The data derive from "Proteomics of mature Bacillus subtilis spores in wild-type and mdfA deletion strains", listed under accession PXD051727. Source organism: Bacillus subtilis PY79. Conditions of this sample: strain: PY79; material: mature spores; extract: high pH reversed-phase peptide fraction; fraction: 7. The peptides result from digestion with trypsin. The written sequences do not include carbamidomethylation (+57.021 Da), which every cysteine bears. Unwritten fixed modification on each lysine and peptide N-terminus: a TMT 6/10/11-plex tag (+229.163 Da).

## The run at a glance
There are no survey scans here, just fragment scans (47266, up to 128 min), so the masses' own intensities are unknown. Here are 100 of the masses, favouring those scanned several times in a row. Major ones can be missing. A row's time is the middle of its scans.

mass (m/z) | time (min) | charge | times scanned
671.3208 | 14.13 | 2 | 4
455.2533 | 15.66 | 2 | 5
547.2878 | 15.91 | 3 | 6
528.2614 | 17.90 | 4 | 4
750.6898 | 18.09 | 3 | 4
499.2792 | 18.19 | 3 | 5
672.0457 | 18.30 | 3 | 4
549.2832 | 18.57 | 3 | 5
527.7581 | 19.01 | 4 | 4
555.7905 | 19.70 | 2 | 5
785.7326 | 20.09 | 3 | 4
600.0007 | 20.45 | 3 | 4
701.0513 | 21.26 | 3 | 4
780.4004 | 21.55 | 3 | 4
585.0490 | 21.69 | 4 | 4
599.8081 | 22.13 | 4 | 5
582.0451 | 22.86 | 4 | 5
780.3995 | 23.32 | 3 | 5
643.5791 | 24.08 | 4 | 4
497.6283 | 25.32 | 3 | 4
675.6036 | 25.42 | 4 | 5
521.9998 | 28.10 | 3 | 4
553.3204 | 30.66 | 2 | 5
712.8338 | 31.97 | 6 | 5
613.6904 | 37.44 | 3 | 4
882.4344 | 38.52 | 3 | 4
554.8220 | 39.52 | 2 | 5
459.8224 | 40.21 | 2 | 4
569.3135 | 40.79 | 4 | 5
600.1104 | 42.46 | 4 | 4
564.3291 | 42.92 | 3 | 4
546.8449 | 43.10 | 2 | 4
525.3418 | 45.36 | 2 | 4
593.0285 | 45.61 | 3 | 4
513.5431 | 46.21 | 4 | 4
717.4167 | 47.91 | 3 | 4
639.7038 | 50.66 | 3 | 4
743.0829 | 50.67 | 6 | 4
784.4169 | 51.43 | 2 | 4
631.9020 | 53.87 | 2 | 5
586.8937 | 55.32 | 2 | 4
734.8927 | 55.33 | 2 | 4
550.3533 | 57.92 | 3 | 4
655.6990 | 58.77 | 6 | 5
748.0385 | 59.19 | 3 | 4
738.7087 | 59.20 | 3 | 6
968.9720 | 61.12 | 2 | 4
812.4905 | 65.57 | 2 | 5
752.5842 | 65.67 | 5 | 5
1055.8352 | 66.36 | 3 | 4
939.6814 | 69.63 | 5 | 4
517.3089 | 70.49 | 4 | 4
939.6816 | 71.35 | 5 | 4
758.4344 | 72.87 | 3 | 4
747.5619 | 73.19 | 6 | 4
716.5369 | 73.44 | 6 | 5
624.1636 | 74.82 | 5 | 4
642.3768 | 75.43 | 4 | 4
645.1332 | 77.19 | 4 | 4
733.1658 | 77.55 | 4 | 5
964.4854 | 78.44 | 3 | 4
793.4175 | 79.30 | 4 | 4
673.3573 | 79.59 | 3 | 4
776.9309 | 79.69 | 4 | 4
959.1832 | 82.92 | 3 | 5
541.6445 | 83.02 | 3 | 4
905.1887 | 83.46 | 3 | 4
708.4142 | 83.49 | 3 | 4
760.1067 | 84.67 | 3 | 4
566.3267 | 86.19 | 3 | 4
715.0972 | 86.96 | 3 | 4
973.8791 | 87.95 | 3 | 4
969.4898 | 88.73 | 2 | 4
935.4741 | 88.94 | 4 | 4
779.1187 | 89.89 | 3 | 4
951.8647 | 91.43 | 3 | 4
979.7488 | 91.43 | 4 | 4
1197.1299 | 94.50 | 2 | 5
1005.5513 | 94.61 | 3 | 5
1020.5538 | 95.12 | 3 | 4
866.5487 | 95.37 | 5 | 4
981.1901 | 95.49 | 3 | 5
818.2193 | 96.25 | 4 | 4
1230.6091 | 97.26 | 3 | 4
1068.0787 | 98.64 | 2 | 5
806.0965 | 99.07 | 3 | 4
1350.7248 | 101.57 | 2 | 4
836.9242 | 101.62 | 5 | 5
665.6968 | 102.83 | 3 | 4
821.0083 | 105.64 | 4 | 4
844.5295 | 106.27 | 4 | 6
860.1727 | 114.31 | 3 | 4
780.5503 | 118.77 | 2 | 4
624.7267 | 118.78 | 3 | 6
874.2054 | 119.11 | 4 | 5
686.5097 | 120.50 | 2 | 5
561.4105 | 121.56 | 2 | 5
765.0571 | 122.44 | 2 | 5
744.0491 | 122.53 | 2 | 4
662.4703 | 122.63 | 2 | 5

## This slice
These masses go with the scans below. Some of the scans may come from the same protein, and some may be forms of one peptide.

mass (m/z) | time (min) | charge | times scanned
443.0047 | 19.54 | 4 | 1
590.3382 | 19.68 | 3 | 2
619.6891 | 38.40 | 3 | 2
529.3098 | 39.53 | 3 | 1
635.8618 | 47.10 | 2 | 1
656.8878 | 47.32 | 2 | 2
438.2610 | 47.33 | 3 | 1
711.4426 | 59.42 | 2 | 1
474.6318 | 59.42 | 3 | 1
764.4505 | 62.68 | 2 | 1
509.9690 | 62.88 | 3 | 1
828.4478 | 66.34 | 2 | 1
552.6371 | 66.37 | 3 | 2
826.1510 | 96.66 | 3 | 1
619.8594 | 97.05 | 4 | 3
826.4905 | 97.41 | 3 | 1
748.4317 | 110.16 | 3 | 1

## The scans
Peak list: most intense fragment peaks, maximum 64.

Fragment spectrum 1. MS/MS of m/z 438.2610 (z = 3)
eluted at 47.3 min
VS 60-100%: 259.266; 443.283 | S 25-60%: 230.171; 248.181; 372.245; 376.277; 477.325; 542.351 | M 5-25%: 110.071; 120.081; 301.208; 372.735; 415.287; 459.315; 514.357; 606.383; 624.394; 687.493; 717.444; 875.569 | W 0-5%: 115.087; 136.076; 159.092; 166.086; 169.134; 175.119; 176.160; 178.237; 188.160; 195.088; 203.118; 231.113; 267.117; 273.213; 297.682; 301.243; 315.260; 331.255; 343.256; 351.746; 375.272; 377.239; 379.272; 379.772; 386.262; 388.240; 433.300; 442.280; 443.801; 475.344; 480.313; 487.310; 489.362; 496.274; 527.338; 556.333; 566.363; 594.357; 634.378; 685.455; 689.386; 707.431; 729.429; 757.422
Top hit: AAAVM[Oxidation]FTK - very high, 99%
Fragment ions:
y1 376.277
y2 477.325
y3 624.394
b1 301.208
b2 372.245
b3 443.283
b4 542.351
b5 689.386
y2-H2O 459.315
y3-H2O 606.383
y4-CH4SO 707.431
a1 273.213
a3 415.287
a4 514.357
immonium F 120.081
tag ion 230.171

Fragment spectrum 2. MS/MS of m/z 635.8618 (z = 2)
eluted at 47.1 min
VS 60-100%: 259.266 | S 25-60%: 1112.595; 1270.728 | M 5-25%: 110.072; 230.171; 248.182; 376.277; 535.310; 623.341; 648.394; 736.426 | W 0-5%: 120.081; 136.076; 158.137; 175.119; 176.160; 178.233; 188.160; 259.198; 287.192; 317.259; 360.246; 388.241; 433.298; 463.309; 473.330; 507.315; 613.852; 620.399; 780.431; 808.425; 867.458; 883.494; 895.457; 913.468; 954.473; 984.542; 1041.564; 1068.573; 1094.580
Top hit: GTFLCSK - very high, 99%
Fragment ions:
y1 376.277
y2 463.309
y3 623.341
y4 736.426
y5 883.494
y6 984.542
b1 287.192
b2 388.241
b3 535.310
b4 648.394
b5 808.425
b6 895.457
a1 259.198
a2 360.246
a3 507.315
a4 620.399
a5 780.431
a6 867.458
p 1270.728
immonium F 120.081
tag ion 230.171

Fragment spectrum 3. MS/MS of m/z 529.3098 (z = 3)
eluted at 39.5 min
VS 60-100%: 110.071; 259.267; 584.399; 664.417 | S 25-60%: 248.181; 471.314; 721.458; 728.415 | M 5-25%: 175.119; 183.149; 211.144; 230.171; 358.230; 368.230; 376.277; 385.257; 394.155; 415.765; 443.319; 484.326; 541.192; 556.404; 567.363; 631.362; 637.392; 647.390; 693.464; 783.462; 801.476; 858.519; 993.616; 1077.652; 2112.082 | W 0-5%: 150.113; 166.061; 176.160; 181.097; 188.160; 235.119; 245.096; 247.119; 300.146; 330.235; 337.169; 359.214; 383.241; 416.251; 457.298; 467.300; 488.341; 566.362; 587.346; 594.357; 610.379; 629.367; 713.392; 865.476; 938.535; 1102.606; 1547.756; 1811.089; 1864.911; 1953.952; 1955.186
Top hit: GAILHHPM[Oxidation]VPIR - very high, 99%
Fragment ions:
y1 175.119
y3 385.257
y4 484.326
y5 631.362
y6 728.415
y7 865.476
b2 358.230
b3 471.314
b4 584.399
b5 721.458
b6 858.519
b8 1102.606
y3-NH3 368.230
y4-NH3 467.300
y5-CH4SO 567.363
y6-CH4SO 664.417
y7-CH4SO 801.476
y8-CH4SO 938.535
a2 330.235
a3 443.319
a4 556.404
a5 693.464
internal PI-CO 183.149
internal PI 211.144
internal HP 235.119
internal PM[Oxidation] 245.096
immonium H 110.071
tag ion 230.171

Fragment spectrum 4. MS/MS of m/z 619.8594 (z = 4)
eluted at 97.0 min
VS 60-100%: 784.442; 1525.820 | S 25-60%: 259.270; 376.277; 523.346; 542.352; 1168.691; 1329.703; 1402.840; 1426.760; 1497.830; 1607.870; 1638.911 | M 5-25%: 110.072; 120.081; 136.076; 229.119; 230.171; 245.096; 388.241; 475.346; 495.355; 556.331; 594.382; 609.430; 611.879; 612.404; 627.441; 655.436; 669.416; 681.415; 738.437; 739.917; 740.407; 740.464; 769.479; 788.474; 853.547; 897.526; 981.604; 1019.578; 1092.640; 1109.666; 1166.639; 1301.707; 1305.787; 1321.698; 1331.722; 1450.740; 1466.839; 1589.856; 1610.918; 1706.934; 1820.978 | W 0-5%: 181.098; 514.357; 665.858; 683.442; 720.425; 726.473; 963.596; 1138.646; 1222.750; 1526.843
Top hit: SAPALDIIPM[Oxidation]LQQLGAHVK - high, 90%
Fragment ions:
y1 376.277
y2 475.346
y3 612.404
y4 683.442
y5 740.464
y6 853.547
y7 981.604
y8 1109.666
y9 1222.750
y9(2+) 611.879
y11 1466.839
b2 388.241
b4 556.331
b5 669.416
b6 784.442
b7 897.526
y8-NH3 1092.640
y10-CH4SO 1305.787
y11-CH4SO 1402.840
immonium H 110.072
tag ion 230.171

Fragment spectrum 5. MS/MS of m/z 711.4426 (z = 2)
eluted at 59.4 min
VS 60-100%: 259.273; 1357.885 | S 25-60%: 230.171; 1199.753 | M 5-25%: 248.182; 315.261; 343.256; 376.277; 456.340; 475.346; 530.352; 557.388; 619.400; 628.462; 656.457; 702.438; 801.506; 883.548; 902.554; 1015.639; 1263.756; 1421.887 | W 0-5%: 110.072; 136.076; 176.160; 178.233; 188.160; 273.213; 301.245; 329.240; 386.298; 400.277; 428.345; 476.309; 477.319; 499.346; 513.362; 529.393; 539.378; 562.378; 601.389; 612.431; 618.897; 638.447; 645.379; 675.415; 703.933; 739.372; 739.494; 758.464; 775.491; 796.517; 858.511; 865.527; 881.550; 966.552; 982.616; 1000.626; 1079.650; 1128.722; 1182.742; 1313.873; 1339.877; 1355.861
Top hit: LLTVM[Oxidation]GSVK - very high, 99%
Fragment ions:
y1 376.277
y2 475.346
y3 562.378
y4 619.400
y7 966.552
b1 343.256
b2 456.340
b3 557.388
b4 656.457
y4-H2O 601.389
y6-CH4SO 801.506
y7-CH4SO 902.554
y8-CH4SO 1015.639
b3-H2O 539.378
b4-H2O 638.447
b5-CH4SO 739.494
b6-CH4SO 796.517
b7-CH4SO 883.548
b8-CH4SO 982.616
a1 315.261
a2 428.345
a3 529.393
a4 628.462
p-H2O(2+) 702.438
p 1421.887
tag ion 230.171

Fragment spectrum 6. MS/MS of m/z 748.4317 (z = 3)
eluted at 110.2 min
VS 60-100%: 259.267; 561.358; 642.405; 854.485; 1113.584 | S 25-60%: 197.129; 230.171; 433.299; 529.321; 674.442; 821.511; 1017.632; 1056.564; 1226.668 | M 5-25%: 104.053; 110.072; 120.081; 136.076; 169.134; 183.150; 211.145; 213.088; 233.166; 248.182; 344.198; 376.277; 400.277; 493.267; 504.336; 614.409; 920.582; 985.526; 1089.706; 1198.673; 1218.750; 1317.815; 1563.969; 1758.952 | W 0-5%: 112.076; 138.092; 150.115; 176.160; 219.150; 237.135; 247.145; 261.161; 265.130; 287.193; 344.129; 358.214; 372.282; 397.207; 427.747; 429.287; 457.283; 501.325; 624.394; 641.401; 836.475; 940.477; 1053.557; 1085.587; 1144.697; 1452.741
Top hit: GIELPDMAGLPVFIGAGK - very high, 99%
Fragment ions:
y1 376.277
y2 433.299
y3 504.336
y4 561.358
y5 674.442
y6 821.511
y7 920.582
y8 1017.632
b1 287.193
b2 400.277
b3 529.321
b4 642.405
b6 854.485
b7 985.526
b8 1056.564
b9 1113.584
b10 1226.668
b4-H2O 624.394
b6-H2O 836.475
a2 372.282
a3 501.325
a4 614.409
a9 1085.587
a10 1198.673
internal PV-CO 169.134
internal LP-CO 183.150
internal PV 197.129
internal LP 211.145
internal PD 213.088
internal VF-CO 219.150
internal FI-CO 233.166
internal VF 247.145
internal FI 261.161
internal PDM 344.129
internal PVF 344.198
internal LPVF 457.283
immonium M 104.053
immonium F 120.081
tag ion 230.171

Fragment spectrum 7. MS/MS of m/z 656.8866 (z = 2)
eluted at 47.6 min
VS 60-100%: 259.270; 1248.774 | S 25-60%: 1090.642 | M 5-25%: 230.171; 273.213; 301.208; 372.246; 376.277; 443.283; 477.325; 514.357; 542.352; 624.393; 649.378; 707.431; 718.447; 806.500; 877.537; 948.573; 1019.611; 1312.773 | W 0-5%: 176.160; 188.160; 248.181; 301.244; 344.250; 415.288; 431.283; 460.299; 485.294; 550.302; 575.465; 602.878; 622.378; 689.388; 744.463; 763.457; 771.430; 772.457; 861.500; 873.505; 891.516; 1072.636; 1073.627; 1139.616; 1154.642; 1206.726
Same neutral mass as scan 1, at another charge and at about the same time. Shared peaks include scan 1's b1, b2, b3, b4, b5, y1, y2 and y3.
Top hit: AAAVM[Oxidation]FTK - very high, 99%
Fragment ions:
y1 376.277
y2 477.325
y3 624.393
y4 771.430
b1 301.208
b2 372.246
b3 443.283
b4 542.352
b5 689.388
y2-NH3 460.299
y4-CH4SO 707.431
y5-CH4SO 806.500
y6-CH4SO 877.537
y7-CH4SO 948.573
b6-CH4SO 772.457
b7-CH4SO 873.505
a1 273.213
a2 344.250
a3 415.288
a4 514.357
p 1312.773
tag ion 230.171

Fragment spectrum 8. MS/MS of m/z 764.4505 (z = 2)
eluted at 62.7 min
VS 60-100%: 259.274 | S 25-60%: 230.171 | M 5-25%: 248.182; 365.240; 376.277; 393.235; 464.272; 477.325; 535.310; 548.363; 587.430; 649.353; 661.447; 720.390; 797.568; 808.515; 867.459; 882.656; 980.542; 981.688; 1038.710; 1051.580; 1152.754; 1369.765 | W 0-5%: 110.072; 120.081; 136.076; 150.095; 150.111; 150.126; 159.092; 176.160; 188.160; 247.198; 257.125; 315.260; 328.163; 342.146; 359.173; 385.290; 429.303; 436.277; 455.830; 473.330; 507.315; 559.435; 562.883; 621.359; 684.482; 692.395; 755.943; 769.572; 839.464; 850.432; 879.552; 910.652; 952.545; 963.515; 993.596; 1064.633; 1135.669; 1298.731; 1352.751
Top hit: YAANAFLATK - very high, 99%
Fragment ions:
y1 376.277
y2 477.325
y3 548.363
y4 661.447
y5 808.515
y6 879.552
y7 993.596
y8 1064.633
y9 1135.669
b1 393.235
b2 464.272
b3 535.310
b4 649.353
b5 720.390
b6 867.459
b7 980.542
b8 1051.580
b6-NH3 850.432
b7-NH3 963.515
a1 365.240
a2 436.277
a3 507.315
a4 621.359
a5 692.395
a6 839.464
a7 952.545
p-NH3(2+) 755.943
internal AAN 257.125
internal AANA 328.163
immonium F 120.081
immonium Y 136.076
tag ion 230.171

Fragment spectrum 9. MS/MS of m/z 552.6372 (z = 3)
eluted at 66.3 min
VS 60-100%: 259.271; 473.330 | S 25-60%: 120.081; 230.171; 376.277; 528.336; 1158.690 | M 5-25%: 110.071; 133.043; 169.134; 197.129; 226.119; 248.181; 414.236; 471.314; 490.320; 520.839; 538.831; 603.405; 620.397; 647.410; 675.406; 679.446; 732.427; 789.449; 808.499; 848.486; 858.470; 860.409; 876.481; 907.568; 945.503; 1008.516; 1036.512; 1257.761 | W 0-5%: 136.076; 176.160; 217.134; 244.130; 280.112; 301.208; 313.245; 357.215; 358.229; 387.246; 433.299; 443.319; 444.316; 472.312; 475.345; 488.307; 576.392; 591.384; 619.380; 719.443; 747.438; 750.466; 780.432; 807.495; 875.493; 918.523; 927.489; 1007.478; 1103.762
Top hit: AGIGFGGSCFPK - very high, 99%
Fragment ions:
y1 376.277
y2 473.330
y3 620.397
y4 780.432
b1 301.208
b2 358.229
b3 471.314
b4 528.336
b5 675.406
b6 732.427
b7 789.449
b8 876.481
b9 1036.512
b8-H2O 858.470
a3 443.319
a5 647.410
a8 848.486
a9 1008.516
immonium F 120.081
immonium C(cam) 133.043
tag ion 230.171

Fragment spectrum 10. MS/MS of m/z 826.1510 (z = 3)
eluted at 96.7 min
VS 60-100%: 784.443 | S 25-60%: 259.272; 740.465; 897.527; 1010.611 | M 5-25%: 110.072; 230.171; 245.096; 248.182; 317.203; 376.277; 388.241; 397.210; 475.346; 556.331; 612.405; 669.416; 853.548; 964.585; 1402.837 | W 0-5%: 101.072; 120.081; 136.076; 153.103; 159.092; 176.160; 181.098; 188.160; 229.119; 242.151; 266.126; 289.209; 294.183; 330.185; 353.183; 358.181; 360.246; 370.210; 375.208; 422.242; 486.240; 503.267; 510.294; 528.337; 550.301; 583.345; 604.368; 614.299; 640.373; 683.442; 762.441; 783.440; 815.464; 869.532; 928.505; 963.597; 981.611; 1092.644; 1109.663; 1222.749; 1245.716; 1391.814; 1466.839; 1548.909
Same neutral mass as scan 4, in a different charge state and at about the same time. Shared peaks include that scan's y3, y4, y5, y6, y7, y8, y9 and y11.
Top hit: SAPALDIIPM[Oxidation]LQQLGAHVK - very high, 99%
Fragment ions:
y1 376.277
y2 475.346
y3 612.405
y4 683.442
y5 740.465
y6 853.548
y7 981.611
y8 1109.663
y9 1222.749
y11 1466.839
b1 317.203
b2 388.241
b4 556.331
b5 669.416
b6 784.443
b7 897.527
b8 1010.611
y7-NH3 964.585
y8-NH3 1092.644
y11-CH4SO 1402.837
a1 289.209
a2 360.246
a4 528.337
a7 869.532
internal LD 229.119
internal LQ 242.151
internal PM[Oxidation] 245.096
internal GAH 266.126
internal IPM[Oxidation] 358.181
internal LQQ 370.210
internal PALD 397.210
internal PM[Oxidation]LQ 486.240
internal PALDI 510.294
internal PM[Oxidation]LQQ 614.299
immonium Q 101.072
immonium H 110.072
tag ion 230.171

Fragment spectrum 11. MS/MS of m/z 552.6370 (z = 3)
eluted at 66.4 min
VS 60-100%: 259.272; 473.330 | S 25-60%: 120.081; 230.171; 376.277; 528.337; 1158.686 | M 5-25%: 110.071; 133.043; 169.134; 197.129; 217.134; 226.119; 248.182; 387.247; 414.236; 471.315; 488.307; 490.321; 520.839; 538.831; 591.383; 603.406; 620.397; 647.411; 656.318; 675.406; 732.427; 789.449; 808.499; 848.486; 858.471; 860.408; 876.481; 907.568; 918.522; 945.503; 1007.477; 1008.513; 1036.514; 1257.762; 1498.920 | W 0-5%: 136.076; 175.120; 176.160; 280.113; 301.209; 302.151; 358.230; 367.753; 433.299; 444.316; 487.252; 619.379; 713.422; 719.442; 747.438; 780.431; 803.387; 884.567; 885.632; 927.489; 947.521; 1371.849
The same precursor as scan 9 and at about the same time. Shared peaks include that scan's b6, b7, b8, b9, y1, y2, y3 and y4.
Top hit: AGIGFGGSCFPK - very high, 99%
Fragment ions:
y1 376.277
y2 473.330
y3 620.397
y4 780.431
b1 301.209
b2 358.230
b3 471.315
b4 528.337
b5 675.406
b6 732.427
b7 789.449
b8 876.481
b9 1036.514
b8-H2O 858.471
a5 647.411
a8 848.486
a9 1008.513
immonium F 120.081
immonium C(cam) 133.043
tag ion 230.171

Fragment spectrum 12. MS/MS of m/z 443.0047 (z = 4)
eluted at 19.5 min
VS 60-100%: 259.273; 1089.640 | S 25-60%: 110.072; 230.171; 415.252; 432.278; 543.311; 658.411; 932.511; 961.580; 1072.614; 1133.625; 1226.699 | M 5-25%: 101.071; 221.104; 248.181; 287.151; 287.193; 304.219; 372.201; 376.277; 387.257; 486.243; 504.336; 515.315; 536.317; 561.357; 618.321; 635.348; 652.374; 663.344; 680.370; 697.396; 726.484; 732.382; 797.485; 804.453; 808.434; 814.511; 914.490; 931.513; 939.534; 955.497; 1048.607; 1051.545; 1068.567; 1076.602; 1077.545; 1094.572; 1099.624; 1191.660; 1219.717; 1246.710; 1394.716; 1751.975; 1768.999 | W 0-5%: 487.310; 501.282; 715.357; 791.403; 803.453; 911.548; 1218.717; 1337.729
Top hit: GQQHQFRPGQK - very high, 99%
Fragment ions:
y1 376.277
y2 504.336
y3 561.357
y4 658.411
y5 814.511
y6 961.580
y7 1089.640
y8 1226.699
b1 287.193
b2 415.252
b3 543.311
b4 680.370
b5 808.434
b6 955.497
y2-NH3 487.310
y5-NH3 797.485
y7-NH3 1072.614
y9-NH3 1337.729
b4-NH3 663.344
b5-NH3 791.403
b7-NH3 1094.572
a2 387.257
a3 515.315
a4 652.374
p 1768.999
immonium Q 101.071
immonium H 110.072
tag ion 230.171

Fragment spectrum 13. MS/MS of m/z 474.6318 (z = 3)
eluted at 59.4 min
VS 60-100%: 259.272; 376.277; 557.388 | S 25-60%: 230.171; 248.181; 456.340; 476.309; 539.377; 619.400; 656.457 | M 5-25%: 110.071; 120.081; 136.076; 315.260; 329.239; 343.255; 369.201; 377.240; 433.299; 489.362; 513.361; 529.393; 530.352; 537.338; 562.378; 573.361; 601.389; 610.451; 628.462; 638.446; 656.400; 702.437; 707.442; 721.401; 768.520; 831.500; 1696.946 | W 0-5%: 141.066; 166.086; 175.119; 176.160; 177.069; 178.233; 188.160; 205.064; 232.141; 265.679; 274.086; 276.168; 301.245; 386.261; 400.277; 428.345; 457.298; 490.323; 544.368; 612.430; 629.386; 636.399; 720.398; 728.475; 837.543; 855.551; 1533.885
Same neutral mass as scan 5, in a different charge state and at about the same time. Shared peaks include that scan's b1, b2, b3, b4, y1, y3 and y4.
Top hit: LLTVM[Oxidation]GSVK - very high, 99%
Fragment ions:
y1 376.277
y3 562.378
y4 619.400
b1 343.255
b2 456.340
b3 557.388
b4 656.457
y3-H2O 544.368
y4-H2O 601.389
y5-CH4SO 702.437
b3-H2O 539.377
b4-H2O 638.446
a1 315.260
a2 428.345
a3 529.393
a4 628.462
internal M[Oxidation]G-CO 177.069
internal M[Oxidation]G 205.064
tag ion 230.171

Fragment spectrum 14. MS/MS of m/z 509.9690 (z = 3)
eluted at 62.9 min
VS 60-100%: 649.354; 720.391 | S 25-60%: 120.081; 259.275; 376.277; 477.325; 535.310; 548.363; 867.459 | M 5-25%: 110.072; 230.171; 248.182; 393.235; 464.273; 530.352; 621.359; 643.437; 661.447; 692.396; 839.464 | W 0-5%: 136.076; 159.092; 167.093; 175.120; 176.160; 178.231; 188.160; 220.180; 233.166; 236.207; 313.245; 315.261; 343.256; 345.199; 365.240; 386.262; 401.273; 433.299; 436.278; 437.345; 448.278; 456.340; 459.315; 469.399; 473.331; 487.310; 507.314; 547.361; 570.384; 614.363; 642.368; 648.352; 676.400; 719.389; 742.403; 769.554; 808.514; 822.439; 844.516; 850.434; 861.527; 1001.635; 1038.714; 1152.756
Same neutral mass as scan 8, at another charge and at about the same time. Recurring here: scan 8's b4, b5, b6, y1, y2, y3, y4 and y5.
Top hit: YAANAFLATK - very high, 99%
Fragment ions:
y1 376.277
y2 477.325
y3 548.363
y4 661.447
y5 808.514
b1 393.235
b2 464.273
b3 535.310
b4 649.354
b5 720.391
b6 867.459
y2-H2O 459.315
y3-H2O 530.352
y4-H2O 643.437
b6-NH3 850.434
a1 365.240
a2 436.278
a3 507.314
a4 621.359
a5 692.396
a6 839.464
immonium F 120.081
immonium Y 136.076
tag ion 230.171

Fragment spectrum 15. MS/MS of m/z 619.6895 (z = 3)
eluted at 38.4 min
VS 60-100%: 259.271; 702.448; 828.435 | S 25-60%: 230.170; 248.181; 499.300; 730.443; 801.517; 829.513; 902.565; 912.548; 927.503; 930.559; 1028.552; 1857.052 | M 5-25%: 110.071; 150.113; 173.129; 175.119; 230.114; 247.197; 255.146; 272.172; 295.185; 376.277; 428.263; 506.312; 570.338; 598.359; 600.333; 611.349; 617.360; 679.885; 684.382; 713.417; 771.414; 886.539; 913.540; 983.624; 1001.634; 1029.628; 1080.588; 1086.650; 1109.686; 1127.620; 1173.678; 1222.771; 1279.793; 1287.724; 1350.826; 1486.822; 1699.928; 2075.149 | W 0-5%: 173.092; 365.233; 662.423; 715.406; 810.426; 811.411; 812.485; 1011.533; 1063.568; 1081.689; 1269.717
Top hit: RSGSIVTVGSNAAGVPR - very high, 99%
Fragment ions:
y1 175.119
y2 272.172
y4 428.263
y5 499.300
y6 570.338
y7 684.382
y8 771.414
y9 828.435
y10 927.503
y11 1028.552
y12 1127.620
b4 617.360
b5 730.443
b6 829.513
b7 930.559
b8 1029.628
b9 1086.650
b10 1173.678
b11 1287.724
b12(2+) 679.885
b13(2+) 715.406
b14 1486.822
y2-NH3 255.146
y9-H2O 810.426
y9-NH3 811.411
y11-NH3 1011.533
b4-NH3 600.333
b5-NH3 713.417
b6-NH3 812.485
b7-H2O 912.548
b7-NH3 913.540
b8-H2O(2+) 506.312
b11-H2O 1269.717
a5 702.448
a6 801.517
a7 902.565
a8 1001.634
p 1857.052
tag ion 230.170

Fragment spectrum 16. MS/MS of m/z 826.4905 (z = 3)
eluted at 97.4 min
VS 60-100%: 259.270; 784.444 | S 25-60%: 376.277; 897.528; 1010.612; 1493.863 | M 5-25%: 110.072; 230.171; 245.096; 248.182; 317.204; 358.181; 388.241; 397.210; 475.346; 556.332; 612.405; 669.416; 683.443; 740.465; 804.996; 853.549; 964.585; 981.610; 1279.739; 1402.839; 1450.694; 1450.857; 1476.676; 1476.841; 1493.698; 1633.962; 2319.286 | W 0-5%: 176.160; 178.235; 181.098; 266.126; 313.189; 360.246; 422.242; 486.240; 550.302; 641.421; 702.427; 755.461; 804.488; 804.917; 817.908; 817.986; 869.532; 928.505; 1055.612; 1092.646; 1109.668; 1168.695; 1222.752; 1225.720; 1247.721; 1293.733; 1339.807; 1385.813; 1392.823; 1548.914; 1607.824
Top hit: SAPALDIIPM[Oxidation]LQQLGAHVK at M+1 - high, 85%
Fragment ions:
y1 376.277
y2 475.346
y3 612.405
y4 683.443
y5 740.465
y6 853.549
y7 981.610
y8 1109.668
y9 1222.752
b1 317.204
b2 388.241
b4 556.332
b5 669.416
b6 784.444
b7 897.528
b8 1010.612
y7-NH3 964.585
y8-NH3 1092.646
y11-CH4SO 1402.839
a2 360.246
a5 641.421
a7 869.532
internal PM[Oxidation] 245.096
internal GAH 266.126
internal IPM[Oxidation] 358.181
internal PALD 397.210
internal PM[Oxidation]LQ 486.240
immonium H 110.072
tag ion 230.171

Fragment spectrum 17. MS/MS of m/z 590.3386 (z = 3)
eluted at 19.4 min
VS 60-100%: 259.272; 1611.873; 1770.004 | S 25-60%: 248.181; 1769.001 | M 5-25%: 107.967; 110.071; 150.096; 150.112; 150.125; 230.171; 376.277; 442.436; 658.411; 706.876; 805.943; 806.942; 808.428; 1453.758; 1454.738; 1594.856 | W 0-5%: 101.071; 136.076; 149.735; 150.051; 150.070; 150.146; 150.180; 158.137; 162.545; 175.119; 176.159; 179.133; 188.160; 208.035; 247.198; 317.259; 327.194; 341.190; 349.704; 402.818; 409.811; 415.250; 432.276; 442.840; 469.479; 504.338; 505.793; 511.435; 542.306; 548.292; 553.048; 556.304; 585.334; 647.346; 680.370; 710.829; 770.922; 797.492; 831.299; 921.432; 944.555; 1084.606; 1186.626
Same neutral mass as scan 12, in a different charge state and at about the same time. Recurring here: scan 12's b2, b4, b5, y1, y2 and y4.
Top hit: GQQHQFRPGQK - high, 90%
Fragment ions:
y1 376.277
y2 504.338
y4 658.411
b2 415.250
b4 680.370
b5 808.428
b7(2+) 556.304
y5-NH3 797.492
y6-NH3 944.555
p 1769.001
immonium Q 101.071
immonium H 110.071
tag ion 230.171
p M+1 1770.004

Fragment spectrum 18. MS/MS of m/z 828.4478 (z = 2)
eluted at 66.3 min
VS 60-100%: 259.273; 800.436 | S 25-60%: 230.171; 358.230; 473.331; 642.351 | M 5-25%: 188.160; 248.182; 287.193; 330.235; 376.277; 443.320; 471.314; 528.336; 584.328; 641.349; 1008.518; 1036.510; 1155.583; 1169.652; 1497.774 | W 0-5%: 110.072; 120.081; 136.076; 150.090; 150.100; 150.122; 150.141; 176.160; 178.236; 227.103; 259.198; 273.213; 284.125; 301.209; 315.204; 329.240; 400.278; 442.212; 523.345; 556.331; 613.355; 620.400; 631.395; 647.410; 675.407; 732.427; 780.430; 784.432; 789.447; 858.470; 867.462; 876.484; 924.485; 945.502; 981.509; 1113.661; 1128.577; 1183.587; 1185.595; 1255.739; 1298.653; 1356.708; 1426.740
The same neutral mass as scan 11, in a different charge state and at about the same time. The peaks in common include that scan's b6, b7, b8, b9, y1, y2, y3 and y4.
Top hit: AGIGFGGSCFPK - high, 90%
Fragment ions:
y1 376.277
y2 473.331
y3 620.400
y4 780.430
y5 867.462
y6 924.485
y7 981.509
y8 1128.577
y9 1185.595
b1 301.209
b2 358.230
b3 471.314
b4 528.336
b5 675.407
b6 732.427
b7 789.447
b8 876.484
b9 1036.510
b10 1183.587
b8-H2O 858.470
a1 273.213
a2 330.235
a3 443.320
a5 647.410
a9 1008.518
a10 1155.583
immonium F 120.081
tag ion 230.171

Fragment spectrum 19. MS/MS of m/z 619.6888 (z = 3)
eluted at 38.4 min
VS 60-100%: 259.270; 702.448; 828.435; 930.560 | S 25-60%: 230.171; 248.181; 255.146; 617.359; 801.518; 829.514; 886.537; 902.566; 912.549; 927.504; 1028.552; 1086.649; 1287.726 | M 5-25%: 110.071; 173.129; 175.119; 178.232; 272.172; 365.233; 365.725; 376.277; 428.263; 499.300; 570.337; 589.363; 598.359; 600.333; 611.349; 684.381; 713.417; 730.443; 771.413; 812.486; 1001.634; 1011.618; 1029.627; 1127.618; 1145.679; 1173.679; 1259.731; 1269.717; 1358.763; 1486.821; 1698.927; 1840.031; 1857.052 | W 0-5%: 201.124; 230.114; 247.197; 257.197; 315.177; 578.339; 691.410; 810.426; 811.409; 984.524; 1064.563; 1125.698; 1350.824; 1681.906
Same precursor as scan 15 and at about the same time. The peaks in common include that scan's y5, y6, y7, y8, y9, y10, y11 and y12.
Top hit: RSGSIVTVGSNAAGVPR - very high, 99%
Fragment ions:
y1 175.119
y2 272.172
y4 428.263
y5 499.300
y6 570.337
y7 684.381
y8 771.413
y9 828.435
y10 927.504
y11 1028.552
y12 1127.618
b4 617.359
b5 730.443
b5(2+) 365.725
b6 829.514
b7 930.560
b8 1029.627
b9 1086.649
b10 1173.679
b11 1287.726
b12 1358.763
b14 1486.821
y2-NH3 255.146
y9-H2O 810.426
y9-NH3 811.409
b4-NH3 600.333
b5-NH3 713.417
b6-NH3 812.486
b7-H2O 912.549
b8-H2O 1011.618
b10-H2O(2+) 578.339
b11-H2O 1269.717
a4 589.363
a5 702.448
a6 801.518
a7 902.566
a8 1001.634
a11 1259.731
p 1857.052
internal SI-CO 173.129
internal SI 201.124
tag ion 230.171

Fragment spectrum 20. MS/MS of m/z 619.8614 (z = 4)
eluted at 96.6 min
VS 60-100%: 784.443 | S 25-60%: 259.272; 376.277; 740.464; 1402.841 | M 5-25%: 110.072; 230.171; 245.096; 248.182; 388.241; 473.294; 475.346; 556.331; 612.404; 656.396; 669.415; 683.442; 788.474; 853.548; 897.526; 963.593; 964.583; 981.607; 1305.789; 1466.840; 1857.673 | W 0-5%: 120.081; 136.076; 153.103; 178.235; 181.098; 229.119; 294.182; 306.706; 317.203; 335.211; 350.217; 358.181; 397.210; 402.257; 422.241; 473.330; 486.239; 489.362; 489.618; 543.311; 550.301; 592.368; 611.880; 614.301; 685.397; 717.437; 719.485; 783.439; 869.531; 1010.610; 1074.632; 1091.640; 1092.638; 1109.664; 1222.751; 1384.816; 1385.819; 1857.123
Same precursor as scan 4 and at about the same time. Recurring here: scan 4's y4, y5, y6, y7, y8, y9, y9(2+) and y11.
Top hit: SAPALDIIPM[Oxidation]LQQLGAHVK - very high, 99%
Fragment ions:
y1 376.277
y2 475.346
y3 612.404
y3(2+) 306.706
y4 683.442
y5 740.464
y6 853.548
y7 981.607
y8 1109.664
y9 1222.751
y9(2+) 611.880
y10(2+) 685.397
y11 1466.840
y11(3+) 489.618
b1 317.203
b2 388.241
b4 556.331
b5 669.415
b6 784.443
b7 897.526
b8 1010.610
y7-NH3 964.583
y8-NH3 1092.638
y10-CH4SO 1305.789
y11-CH4SO 1402.841
y15-CH4SO 1857.123
a7 869.531
internal LD 229.119
internal PM[Oxidation] 245.096
internal IPM[Oxidation] 358.181
internal PALD 397.210
internal PM[Oxidation]LQ 486.239
internal PM[Oxidation]LQQ 614.301
immonium H 110.072
tag ion 230.171

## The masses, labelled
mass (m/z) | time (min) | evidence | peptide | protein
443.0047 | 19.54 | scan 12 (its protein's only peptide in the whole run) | GQQHQFRPGQK | yjzC (rests on one peptide)
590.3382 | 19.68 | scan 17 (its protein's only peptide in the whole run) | GQQHQFRPGQK | yjzC (rests on one peptide)
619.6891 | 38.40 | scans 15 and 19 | RSGSIVTVGSNAAGVPR | dhbA
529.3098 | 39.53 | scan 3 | GAILHHPM[Oxidation]VPIR | mhqD
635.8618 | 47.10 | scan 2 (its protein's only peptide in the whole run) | GTFLCSK | yxbG (rests on one peptide)
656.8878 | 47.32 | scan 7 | AAAVM[Oxidation]FTK | dhbA
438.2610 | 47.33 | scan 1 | AAAVM[Oxidation]FTK | dhbA
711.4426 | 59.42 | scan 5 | LLTVM[Oxidation]GSVK | tuaD
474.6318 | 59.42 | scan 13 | LLTVM[Oxidation]GSVK | tuaD
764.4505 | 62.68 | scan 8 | YAANAFLATK | tuaD
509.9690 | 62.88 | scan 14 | YAANAFLATK | tuaD
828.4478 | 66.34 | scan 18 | AGIGFGGSCFPK | tuaD
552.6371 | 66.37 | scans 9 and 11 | AGIGFGGSCFPK | tuaD
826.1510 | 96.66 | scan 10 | SAPALDIIPM[Oxidation]LQQLGAHVK | tuaD
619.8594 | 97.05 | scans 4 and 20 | SAPALDIIPM[Oxidation]LQQLGAHVK | tuaD
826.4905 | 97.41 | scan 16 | SAPALDIIPM[Oxidation]LQQLGAHVK at M+1 | tuaD
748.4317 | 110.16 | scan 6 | GIELPDMAGLPVFIGAGK | mhqD

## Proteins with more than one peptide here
- Scans 1, 7, 15 and 19: 2 peptides of 2,3-dihydro-2,3-dihydroxybenzoate dehydrogenase (dhbA, P39071). These scans cover residues 135-151 and 162-169 of its 261 residues.
- Scans 3 and 6: 2 peptides of Putative hydrolase MhqD (mhqD, O34842). These scans cover residues 119-148 of its 200 residues.
- Scans 4, 5, 8, 9, 10, 11, 13, 14, 16, 18 and 20: 4 peptides of UDP-glucose 6-dehydrogenase TuaD (tuaD, O32271). These scans cover residues 206-215, 253-264, 301-309 and 329-347 of its 461 residues.